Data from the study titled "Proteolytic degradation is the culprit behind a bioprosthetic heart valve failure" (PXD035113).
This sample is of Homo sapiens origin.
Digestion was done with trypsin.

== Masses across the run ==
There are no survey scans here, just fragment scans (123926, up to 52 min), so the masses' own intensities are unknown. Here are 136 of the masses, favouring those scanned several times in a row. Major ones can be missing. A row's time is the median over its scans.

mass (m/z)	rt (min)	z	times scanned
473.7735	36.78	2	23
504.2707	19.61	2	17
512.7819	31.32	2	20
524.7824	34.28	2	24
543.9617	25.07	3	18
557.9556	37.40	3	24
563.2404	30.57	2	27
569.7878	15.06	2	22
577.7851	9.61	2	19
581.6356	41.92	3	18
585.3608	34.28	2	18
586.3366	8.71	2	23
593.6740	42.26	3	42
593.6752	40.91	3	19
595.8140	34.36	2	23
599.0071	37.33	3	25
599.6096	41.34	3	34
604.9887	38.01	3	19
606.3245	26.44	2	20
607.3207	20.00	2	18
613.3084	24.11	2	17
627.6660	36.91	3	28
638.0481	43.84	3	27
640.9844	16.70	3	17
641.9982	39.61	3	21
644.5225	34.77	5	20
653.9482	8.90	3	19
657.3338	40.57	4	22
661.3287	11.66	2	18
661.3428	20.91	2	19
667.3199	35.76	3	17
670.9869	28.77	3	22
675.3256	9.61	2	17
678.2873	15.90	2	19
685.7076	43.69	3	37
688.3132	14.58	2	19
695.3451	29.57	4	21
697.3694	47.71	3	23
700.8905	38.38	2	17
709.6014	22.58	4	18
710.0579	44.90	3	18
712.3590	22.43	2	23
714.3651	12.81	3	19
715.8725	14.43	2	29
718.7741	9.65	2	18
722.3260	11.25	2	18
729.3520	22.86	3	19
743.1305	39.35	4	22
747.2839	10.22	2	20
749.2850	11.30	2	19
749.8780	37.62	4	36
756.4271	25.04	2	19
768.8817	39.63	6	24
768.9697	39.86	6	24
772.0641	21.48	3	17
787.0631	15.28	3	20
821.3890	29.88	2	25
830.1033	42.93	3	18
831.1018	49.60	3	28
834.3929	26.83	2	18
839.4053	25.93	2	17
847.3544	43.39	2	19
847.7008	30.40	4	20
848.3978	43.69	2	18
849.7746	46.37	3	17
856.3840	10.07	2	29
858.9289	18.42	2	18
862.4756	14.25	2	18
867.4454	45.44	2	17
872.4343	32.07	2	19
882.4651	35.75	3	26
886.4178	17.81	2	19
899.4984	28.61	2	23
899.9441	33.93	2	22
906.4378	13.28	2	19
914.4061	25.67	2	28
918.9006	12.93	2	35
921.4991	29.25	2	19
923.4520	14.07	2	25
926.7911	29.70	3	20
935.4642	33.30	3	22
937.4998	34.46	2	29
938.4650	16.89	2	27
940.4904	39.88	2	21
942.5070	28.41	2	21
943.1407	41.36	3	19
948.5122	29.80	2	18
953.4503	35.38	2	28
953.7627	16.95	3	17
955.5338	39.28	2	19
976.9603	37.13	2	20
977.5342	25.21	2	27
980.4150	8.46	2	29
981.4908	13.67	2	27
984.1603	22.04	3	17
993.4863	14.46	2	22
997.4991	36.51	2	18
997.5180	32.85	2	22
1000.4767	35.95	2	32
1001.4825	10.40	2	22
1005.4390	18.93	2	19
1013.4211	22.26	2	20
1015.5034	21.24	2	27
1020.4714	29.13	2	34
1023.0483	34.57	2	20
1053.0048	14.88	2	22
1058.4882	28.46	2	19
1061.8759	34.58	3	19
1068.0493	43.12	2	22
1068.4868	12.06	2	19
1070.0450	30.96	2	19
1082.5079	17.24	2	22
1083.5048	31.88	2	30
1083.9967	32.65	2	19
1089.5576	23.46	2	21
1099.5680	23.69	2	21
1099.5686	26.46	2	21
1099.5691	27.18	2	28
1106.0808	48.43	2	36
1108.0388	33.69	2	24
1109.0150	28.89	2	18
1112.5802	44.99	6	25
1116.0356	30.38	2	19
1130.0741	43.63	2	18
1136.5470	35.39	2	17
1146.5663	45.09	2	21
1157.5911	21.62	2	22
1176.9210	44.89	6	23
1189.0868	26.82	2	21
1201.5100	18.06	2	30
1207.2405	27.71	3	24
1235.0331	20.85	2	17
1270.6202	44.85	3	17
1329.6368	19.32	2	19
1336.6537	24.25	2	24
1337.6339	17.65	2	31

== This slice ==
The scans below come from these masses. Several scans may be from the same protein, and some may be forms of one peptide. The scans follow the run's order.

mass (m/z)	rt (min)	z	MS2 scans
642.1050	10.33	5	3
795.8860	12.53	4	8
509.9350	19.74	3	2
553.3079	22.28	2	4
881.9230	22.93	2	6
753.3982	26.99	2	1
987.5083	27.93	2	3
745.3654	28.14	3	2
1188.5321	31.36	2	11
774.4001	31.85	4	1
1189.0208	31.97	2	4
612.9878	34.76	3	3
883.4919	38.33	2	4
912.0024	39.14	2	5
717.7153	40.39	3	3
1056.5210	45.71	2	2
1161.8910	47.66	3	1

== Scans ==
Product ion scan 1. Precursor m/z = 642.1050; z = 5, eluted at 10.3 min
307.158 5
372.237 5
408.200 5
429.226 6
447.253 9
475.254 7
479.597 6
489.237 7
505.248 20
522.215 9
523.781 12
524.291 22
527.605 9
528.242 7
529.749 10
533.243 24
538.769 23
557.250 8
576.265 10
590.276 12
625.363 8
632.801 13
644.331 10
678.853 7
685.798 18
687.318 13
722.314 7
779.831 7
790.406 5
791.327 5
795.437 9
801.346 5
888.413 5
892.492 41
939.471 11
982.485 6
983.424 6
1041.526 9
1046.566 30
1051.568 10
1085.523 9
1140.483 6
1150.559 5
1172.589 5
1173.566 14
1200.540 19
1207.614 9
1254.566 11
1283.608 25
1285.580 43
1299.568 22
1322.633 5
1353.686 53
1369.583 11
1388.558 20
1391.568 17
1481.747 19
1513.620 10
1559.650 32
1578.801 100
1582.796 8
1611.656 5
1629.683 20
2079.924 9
Annotated peaks: none made
Suggested sequence: no reliable match

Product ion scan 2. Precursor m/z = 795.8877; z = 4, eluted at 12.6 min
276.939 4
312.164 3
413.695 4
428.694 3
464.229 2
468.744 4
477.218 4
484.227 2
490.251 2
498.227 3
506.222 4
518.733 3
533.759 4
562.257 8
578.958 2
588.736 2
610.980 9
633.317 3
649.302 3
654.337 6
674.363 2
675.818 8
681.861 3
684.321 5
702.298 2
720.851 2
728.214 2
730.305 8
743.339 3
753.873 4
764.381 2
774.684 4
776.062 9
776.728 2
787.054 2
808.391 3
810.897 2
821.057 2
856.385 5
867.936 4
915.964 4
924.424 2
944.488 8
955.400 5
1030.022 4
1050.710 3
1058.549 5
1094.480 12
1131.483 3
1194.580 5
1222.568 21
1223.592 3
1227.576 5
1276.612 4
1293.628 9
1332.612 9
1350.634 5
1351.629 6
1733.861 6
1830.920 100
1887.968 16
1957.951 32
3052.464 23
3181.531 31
Annotated peaks: 681.861 -> y14^2; 753.873 -> y16^2 +SG; 810.897 -> y18^2 +GG; 1733.861 -> y19 +P(ox); 1830.920 -> y20 +P; 915.964 -> y20^2; 610.980 -> y20^3; 1887.968 -> y21 +G; 3052.464 -> y34; 856.385 -> b10; 428.694 -> b10^2; 477.218 -> b11^2 +P; 562.257 -> b13^2 +P(ox)G; 1222.568 -> b14 +V; 1293.628 -> b15 +A; 1350.634 -> b16 +G; 675.818 -> b16^2; 1332.612 -> b16-H2O; 1194.580 -> a14; 1351.629 -> b16+i
Suggested sequence: GAP(ox)GEKGEGGPP(ox)GVAGPP(ox)GGSGPAGPP(ox)GPQGVKGER [30%]; or none of these [70%]
Source protein: Collagen alpha-1(III) chain (COL3A1, P02461), if the peptide is right

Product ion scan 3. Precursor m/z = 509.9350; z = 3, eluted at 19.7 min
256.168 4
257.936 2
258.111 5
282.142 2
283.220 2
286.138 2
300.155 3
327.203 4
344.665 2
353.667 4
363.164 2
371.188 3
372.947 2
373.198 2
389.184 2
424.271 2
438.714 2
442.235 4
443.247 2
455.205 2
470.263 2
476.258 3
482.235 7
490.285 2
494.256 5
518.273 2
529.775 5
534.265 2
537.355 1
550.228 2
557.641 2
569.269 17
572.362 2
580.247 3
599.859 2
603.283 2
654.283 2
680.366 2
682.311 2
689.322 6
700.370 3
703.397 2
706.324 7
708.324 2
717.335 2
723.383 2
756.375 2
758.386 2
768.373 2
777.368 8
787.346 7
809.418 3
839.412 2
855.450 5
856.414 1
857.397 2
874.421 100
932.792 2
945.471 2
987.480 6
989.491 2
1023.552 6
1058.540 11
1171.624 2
Annotated peaks: 1058.540 -> y9; 529.775 -> y9^2; 1171.624 -> y10 +L; 286.138 -> b3 +DLG; 470.263 -> b5 +AL; 442.235 -> b8^2 +RQE; 756.375 -> y7-H2O
Suggested sequence: DLGALRQEPGSQTR [85%]; or none of these [15%]
Source protein: Isoform 3 of U6 snRNA phosphodiesterase 1 (USB1, Q9BQ65-3)

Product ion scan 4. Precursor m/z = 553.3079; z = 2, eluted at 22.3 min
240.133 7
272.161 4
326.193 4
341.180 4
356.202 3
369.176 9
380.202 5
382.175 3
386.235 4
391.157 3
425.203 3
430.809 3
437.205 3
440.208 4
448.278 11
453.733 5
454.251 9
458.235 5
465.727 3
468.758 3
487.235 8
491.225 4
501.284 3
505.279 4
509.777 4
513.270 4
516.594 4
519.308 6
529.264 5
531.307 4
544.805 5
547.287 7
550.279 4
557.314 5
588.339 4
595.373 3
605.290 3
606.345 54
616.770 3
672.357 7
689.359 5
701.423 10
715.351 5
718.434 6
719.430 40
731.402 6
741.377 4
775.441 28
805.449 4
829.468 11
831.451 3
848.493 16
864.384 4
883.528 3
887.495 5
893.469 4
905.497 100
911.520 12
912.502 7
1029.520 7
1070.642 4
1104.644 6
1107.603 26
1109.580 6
Annotated peaks: 448.278 -> y4; 519.308 -> y5 +A; 606.345 -> y6 +S; 719.430 -> y7 +I; 905.497 -> y9 +GE; 588.339 -> y6-H2O; 701.423 -> y7-H2O; 831.451 -> y8-NH3; 887.495 -> y9-H2O; 501.284 -> y10-NH3^2; 240.133 -> b3-H2O; 369.176 -> b4-H2O; 544.805 -> parent-NH3^2; 272.161 -> ISA internal
Suggested sequence: SLGEISALTSK [99%]
Source protein: Vinculin (VCL, P18206)

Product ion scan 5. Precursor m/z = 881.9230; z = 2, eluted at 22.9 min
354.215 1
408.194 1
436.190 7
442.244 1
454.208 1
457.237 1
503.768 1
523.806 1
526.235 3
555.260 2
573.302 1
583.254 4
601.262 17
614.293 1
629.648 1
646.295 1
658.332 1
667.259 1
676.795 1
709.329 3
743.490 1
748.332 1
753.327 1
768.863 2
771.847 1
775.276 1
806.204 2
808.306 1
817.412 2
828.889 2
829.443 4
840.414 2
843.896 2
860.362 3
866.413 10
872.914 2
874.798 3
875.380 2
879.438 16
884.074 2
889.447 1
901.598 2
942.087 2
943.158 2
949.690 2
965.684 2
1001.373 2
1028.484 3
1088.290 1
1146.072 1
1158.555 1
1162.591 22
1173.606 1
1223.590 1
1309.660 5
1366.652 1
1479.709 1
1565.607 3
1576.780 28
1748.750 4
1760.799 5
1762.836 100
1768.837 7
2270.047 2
Annotated peaks: 442.244 -> y4; 879.438 -> y9; 1162.591 -> y12 +P(ox)GL; 1309.660 -> y13 +F; 1576.780 -> y16 +PP(ox)G; 817.412 -> y17^2 +G; 601.262 -> b6; 436.190 -> b5-H2O; 583.254 -> b6-H2O; 753.327 -> b8-H2O; 866.413 -> b9-H2O; 872.914 -> parent-H2O^2
Suggested sequence: EGPP(ox)GFP(ox)GLP(ox)GPP(ox)GPP(ox)GR [30%]; or none of these [70%]
Source protein: Collagen alpha-1(XVIII) chain (COL18A1, P39060), if the peptide is right

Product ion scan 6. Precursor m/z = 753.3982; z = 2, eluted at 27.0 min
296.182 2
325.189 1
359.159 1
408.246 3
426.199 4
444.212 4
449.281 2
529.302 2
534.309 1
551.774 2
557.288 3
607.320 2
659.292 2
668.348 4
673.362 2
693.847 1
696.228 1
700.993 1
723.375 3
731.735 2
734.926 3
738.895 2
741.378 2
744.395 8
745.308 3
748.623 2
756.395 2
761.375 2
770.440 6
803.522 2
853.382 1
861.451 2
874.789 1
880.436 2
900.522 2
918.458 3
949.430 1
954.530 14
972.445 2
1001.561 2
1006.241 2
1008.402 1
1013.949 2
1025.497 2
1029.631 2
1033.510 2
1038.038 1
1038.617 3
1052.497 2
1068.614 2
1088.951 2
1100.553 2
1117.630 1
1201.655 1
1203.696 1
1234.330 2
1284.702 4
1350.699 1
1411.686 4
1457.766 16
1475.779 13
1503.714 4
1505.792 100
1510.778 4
Annotated peaks: none made
Suggested sequence: unidentified

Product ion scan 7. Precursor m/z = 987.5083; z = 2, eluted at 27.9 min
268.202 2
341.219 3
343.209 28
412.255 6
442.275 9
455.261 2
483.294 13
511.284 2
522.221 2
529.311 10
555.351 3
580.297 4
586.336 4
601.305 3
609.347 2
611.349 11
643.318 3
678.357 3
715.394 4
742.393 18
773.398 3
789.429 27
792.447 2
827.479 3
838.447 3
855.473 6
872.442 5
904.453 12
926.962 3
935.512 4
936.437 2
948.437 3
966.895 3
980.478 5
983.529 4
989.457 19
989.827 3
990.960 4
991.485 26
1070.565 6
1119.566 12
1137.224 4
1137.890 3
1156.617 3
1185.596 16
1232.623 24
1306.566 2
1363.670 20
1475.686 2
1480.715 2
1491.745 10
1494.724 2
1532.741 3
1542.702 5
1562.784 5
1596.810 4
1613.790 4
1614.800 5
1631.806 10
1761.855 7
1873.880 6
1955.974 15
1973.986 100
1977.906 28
Annotated peaks: 343.209 -> y3 +PAR; 442.275 -> y4 +V; 529.311 -> y5 +S; 789.429 -> y7 +PY; 904.453 -> y8 +D; 991.485 -> y9 +S; 1232.623 -> y11 +LQ; 1363.670 -> y12 +M; 1491.745 -> y13 +Q; 1562.784 -> y14 +A; 1761.855 -> y16 +QA; 341.219 -> b3 +LVQ; 412.255 -> b4 +A; 483.294 -> b5 +A; 611.349 -> b6 +Q; 742.393 -> b7 +M; 855.473 -> b8 +L; 983.529 -> b9 +Q; 1070.565 -> b10 +S; 1185.596 -> b11 +D; 1532.741 -> b14 +PYS; 1631.806 -> b15 +V; 872.442 -> y16-H2O^2; 838.447 -> b8-NH3; 1613.790 -> b15-H2O; 1614.800 -> b15-NH3; 827.479 -> a8
Suggested sequence: LVQAAQMLQSDPYSVPAR [99%]
Source protein: Vinculin (VCL, P18206)

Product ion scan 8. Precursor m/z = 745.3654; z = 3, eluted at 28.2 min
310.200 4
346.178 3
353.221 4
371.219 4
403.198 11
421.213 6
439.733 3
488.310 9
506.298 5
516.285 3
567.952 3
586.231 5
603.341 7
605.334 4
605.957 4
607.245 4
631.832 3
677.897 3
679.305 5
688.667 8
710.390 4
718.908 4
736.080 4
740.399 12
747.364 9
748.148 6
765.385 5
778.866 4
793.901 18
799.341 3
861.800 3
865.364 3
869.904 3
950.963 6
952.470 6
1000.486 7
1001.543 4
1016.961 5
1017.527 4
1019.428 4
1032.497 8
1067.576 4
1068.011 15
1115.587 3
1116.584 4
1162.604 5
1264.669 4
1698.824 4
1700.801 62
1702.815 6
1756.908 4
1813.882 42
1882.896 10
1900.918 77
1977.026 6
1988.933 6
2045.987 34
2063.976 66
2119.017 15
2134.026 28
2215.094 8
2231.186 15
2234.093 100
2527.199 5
Annotated peaks: 488.310 -> y4; 603.341 -> y5 +D; 740.399 -> y6 +H; 1115.587 -> y9 +DFI; 631.832 -> y10^2 +F; 1700.801 -> y14; 1813.882 -> y15 +L; 1900.918 -> y16 +S; 950.963 -> y16^2; 2063.976 -> y17 +Y; 1032.497 -> y17^2; 688.667 -> y17^3; 1068.011 -> y18^2 +A; 421.213 -> b4; 1882.896 -> y16-H2O; 2045.987 -> y17-H2O; 403.198 -> b4-H2O; 516.285 -> b5-H2O; 865.364 -> b15-NH3^2; 2234.093 -> parent; 1116.584 -> y9+i
Suggested sequence: VAYSLN(deam)GHEFDFIHDVNKK [70%]; or none of these [30%]
Source protein: Lactadherin (MFGE8, Q08431), if the peptide is right

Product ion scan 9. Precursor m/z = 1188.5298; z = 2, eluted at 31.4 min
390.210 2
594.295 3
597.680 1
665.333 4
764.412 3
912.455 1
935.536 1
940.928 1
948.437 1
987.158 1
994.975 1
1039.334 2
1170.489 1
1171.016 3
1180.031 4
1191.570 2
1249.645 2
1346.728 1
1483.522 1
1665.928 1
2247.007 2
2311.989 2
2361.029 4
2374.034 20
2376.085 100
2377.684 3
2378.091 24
Annotated peaks: 390.210 -> y3 +QSR; 594.295 -> y5 +GF; 665.333 -> y6 +A; 764.412 -> y7 +V; 1249.645 -> y12; 1180.031 -> parent-NH3^2
Suggested sequence: AGMEWYQTC(cam)SNNGLVAGFQSR [90%]
Source protein: Dermatopontin (DPT, Q07507)

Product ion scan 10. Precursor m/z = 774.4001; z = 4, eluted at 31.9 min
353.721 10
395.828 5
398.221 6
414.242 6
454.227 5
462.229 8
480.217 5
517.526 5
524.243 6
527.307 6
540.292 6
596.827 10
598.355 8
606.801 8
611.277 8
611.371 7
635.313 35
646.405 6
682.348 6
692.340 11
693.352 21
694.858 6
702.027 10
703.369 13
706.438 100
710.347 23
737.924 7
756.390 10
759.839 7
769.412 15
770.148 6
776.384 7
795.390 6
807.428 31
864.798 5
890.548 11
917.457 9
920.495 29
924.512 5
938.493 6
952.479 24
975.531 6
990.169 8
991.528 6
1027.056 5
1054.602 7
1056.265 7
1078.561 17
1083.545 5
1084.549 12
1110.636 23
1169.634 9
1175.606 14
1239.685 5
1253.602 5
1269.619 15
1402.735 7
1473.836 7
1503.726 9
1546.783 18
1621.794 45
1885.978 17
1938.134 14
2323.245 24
Annotated peaks: 706.438 -> y6; 353.721 -> y6^2; 890.548 -> y8 +AL; 527.307 -> y9^2 +Y; 1110.636 -> y10 +G; 1239.685 -> y11 +E; 1402.735 -> y12 +Y; 692.340 -> b14^2; 693.352 -> y12-NH3^2; 770.148 -> parent-NH3^4
Suggested sequence: TGIVMDSGDGVTHIVPIYEGYALPHAILR [90%]
Source protein: Beta-actin-like protein 2 (ACTBL2, Q562R1)

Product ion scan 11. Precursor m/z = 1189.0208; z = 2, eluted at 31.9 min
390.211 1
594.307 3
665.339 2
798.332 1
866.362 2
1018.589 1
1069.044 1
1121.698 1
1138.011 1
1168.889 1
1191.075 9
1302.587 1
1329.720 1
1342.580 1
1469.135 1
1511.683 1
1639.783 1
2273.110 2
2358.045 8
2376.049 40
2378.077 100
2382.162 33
Annotated peaks: 390.211 -> y3 +QSR; 594.307 -> y5 +GF; 665.339 -> y6 +A; 1511.683 -> y14; 866.362 -> b7
Suggested sequence: AGMEWYQTC(cam)SNN(deam)GLVAGFQSR [50%]; or AGMEWYQTC(cam)SN(deam)NGLVAGFQSR [10%]; or none of these [40%]
Positional isomers that this scan does not fully resolve.
Source protein: Dermatopontin (DPT, Q07507), if the peptide is right

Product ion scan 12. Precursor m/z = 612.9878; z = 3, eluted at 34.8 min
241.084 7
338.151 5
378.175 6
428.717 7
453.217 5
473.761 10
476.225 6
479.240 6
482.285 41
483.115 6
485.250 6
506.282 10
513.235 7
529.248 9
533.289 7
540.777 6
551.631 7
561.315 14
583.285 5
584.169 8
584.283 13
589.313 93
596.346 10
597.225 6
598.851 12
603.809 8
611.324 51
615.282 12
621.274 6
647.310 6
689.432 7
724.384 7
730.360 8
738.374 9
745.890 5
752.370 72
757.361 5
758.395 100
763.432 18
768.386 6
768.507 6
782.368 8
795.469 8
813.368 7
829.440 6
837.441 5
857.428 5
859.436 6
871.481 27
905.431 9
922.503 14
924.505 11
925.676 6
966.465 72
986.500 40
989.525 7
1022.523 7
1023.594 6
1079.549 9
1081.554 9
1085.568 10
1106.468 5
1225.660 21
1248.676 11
Annotated peaks: 482.285 -> y4; 611.324 -> y5 +E; 758.395 -> y6 +F; 871.481 -> y7 +I; 986.500 -> y8 +D; 1085.568 -> y9 +V; 476.225 -> b4; 589.313 -> b5 +I; 752.370 -> b6 +Y; 966.465 -> b8 +VD; 1079.549 -> b9 +I; 485.250 -> y8-NH3^2; 745.890 -> y12-H2O^2; 561.315 -> a5
Suggested sequence: RGDFIYVDIFEGHLR [90%]
Source protein: Chondroitin sulfate proteoglycan 4 (CSPG4, Q6UVK1)

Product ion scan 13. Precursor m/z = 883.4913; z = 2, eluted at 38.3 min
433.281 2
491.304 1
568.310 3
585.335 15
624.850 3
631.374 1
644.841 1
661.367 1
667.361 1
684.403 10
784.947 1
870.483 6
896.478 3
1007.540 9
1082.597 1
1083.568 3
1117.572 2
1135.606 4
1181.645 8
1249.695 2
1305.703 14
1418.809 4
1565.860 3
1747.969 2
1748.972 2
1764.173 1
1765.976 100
Annotated peaks: 585.335 -> y5; 684.403 -> y6 +V; 870.483 -> y7 +W; 1007.540 -> y8 +H; 1135.606 -> y9 +Q; 568.310 -> y9^2; 624.850 -> y10^2 +L; 1305.703 -> y11 +G; 1418.809 -> y12 +L; 1565.860 -> y13 +F; 631.374 -> b6; 1181.645 -> b10; 644.841 -> y11-NH3^2; 1765.976 -> parent
Suggested sequence: VTFLGLQHWVPELAR [99%]
Source protein: Lactadherin (MFGE8, Q08431)

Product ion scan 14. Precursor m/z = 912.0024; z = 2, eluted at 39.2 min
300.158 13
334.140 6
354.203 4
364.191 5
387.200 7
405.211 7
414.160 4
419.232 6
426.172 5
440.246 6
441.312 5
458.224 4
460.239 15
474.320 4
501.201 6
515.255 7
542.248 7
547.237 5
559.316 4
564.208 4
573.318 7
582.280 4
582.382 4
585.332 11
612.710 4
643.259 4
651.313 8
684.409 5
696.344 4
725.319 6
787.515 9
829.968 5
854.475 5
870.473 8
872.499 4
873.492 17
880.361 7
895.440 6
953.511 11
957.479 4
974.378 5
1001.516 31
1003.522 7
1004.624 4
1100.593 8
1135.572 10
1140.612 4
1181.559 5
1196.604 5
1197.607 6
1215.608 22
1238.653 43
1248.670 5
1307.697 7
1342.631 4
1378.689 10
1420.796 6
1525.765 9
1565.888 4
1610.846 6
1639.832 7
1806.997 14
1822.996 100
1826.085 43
Annotated peaks: 585.332 -> y5; 684.409 -> y6 +V; 870.473 -> y7 +W; 1135.572 -> y9 +QH; 1248.670 -> y10 +L; 405.211 -> b3 +(cam)-VTF; 953.511 -> b8; 1238.653 -> b10 +WV; 387.200 -> b3-H2O
Suggested sequence: (cam)-VTFLGLQHWVPELAR [30%]; or none of these [70%]
Source protein: Lactadherin (MFGE8, Q08431), if the peptide is right

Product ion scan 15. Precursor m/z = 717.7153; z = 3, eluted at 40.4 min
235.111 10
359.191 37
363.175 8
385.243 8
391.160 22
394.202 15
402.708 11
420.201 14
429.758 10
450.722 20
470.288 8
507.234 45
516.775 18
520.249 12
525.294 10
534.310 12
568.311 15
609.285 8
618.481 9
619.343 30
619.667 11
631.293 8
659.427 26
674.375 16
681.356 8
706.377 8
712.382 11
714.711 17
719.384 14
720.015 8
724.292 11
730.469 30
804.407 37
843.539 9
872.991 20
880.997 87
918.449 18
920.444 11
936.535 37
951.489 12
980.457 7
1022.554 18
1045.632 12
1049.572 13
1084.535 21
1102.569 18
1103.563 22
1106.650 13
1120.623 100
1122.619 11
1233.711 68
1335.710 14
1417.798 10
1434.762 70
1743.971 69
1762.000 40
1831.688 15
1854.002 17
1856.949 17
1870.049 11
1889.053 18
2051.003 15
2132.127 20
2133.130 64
Annotated peaks: 363.175 -> y3 +GMR; 420.201 -> y4 +G; 507.234 -> y5 +S; 359.191 -> y7^2 +PL; 804.407 -> y8 +S; 402.708 -> y8^2; 918.449 -> y9 +N; 1102.569 -> y11 +AL; 880.997 -> y17^2; 1889.053 -> y18 +Q; 391.160 -> b3 +DFQ; 1049.572 -> b9; 525.294 -> b9^2; 1120.623 -> b10 +A; 1233.711 -> b11 +L; 674.375 -> b12^2 +N; 1434.762 -> b13 +S; 450.722 -> y9-H2O^2; 1743.971 -> y17-NH3; 516.775 -> b9-NH3^2; 235.111 -> a2; 659.427 -> PVLHLV internal; 1103.563 -> y11+i
Suggested sequence: DFQPVLHLVALNSPLSGGMR [99%]
Source protein: Collagen alpha-1(XVIII) chain (COL18A1, P39060)

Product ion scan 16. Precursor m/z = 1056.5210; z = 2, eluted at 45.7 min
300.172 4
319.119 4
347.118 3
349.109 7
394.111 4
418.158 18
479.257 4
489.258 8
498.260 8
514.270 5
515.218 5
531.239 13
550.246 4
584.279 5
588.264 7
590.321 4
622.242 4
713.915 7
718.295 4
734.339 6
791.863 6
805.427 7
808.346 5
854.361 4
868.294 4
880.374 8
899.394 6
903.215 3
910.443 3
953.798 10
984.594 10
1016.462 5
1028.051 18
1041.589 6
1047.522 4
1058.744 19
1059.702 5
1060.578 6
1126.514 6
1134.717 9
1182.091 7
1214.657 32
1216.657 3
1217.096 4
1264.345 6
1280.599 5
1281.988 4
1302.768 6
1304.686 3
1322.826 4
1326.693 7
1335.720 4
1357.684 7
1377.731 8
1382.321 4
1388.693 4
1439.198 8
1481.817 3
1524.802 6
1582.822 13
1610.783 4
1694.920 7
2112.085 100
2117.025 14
Annotated peaks: 489.258 -> y3 +WQR; 1214.657 -> y10; 1377.731 -> y11 +Y; 1524.802 -> y12 +F; 1694.920 -> y14 +LG; 347.118 -> b2 +C(cam)W; 418.158 -> b3 +A; 531.239 -> b4 +L; 588.264 -> b5 +G; 880.374 -> b7-H2O; 319.119 -> a2; 1047.522 -> parent-H2O^2
Suggested sequence: C(cam)WALGFYPAEITLTWQR [90%]
Source protein: HLA class I histocompatibility antigen, B alpha chain (HLA-B, P01889) (or a close relative)

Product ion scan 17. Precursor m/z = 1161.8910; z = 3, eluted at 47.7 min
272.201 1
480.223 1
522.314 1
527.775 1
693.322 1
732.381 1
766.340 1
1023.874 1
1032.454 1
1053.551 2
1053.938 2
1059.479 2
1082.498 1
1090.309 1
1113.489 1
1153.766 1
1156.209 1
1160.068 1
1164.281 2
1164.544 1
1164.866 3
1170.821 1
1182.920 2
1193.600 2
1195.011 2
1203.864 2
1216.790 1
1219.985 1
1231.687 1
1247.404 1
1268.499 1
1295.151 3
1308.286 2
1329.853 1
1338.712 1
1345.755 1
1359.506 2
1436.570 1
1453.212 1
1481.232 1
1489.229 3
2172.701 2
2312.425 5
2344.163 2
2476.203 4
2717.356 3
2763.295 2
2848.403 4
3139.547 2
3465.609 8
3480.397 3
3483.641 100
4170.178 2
Annotated peaks: 732.381 -> y7; 1053.551 -> y10 +SPH; 2476.203 -> y22; 1295.151 -> y23^2 +L; 1489.229 -> y26^2 +MQE; 1436.570 -> b12-NH3; 1156.209 -> parent-NH3^3; 3483.641 -> parent
Suggested sequence: TQNYMQELMENAVFTFEQLLSPHLQGEASK [60%]; or none of these [40%]
Source protein: Protein Niban 1 (NIBAN1, Q9BZQ8), if the peptide is right

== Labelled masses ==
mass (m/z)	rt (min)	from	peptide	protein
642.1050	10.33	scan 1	no label	-
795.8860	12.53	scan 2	GAP(ox)GEKGEGGPP(ox)GVAGPP(ox)GGSGPAGPP(ox)GPQGVKGER (only a guess)	COL3A1, if the peptide is right
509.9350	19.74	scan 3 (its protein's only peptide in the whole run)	DLGALRQEPGSQTR	USB1 (rests on one peptide)
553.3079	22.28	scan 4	SLGEISALTSK	VCL
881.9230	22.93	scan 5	EGPP(ox)GFP(ox)GLP(ox)GPP(ox)GPP(ox)GR (only a guess)	COL18A1, if the peptide is right
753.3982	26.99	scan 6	no label	-
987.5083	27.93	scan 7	LVQAAQMLQSDPYSVPAR	VCL
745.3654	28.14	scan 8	VAYSLN(deam)GHEFDFIHDVNKK (uncertain)	MFGE8, if the peptide is right
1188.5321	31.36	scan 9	AGMEWYQTC(cam)SNNGLVAGFQSR	DPT
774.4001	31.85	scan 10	TGIVMDSGDGVTHIVPIYEGYALPHAILR	ACTBL2
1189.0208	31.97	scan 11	AGMEWYQTC(cam)SNN(deam)GLVAGFQSR (only a guess)	DPT, if the peptide is right
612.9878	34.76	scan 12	RGDFIYVDIFEGHLR	CSPG4
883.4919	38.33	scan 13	VTFLGLQHWVPELAR	MFGE8
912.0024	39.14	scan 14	(cam)-VTFLGLQHWVPELAR (only a guess)	MFGE8, if the peptide is right
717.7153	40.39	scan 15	DFQPVLHLVALNSPLSGGMR	COL18A1
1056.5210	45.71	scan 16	C(cam)WALGFYPAEITLTWQR	HLA-B (or a close relative)
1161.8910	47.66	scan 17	TQNYMQELMENAVFTFEQLLSPHLQGEASK (uncertain)	NIBAN1, if the peptide is right

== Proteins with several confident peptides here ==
- Scans 4 and 7: 2 peptides of Vinculin (VCL, P18206). These scans cover residues 88-105 and 434-444 of its 1134 residues.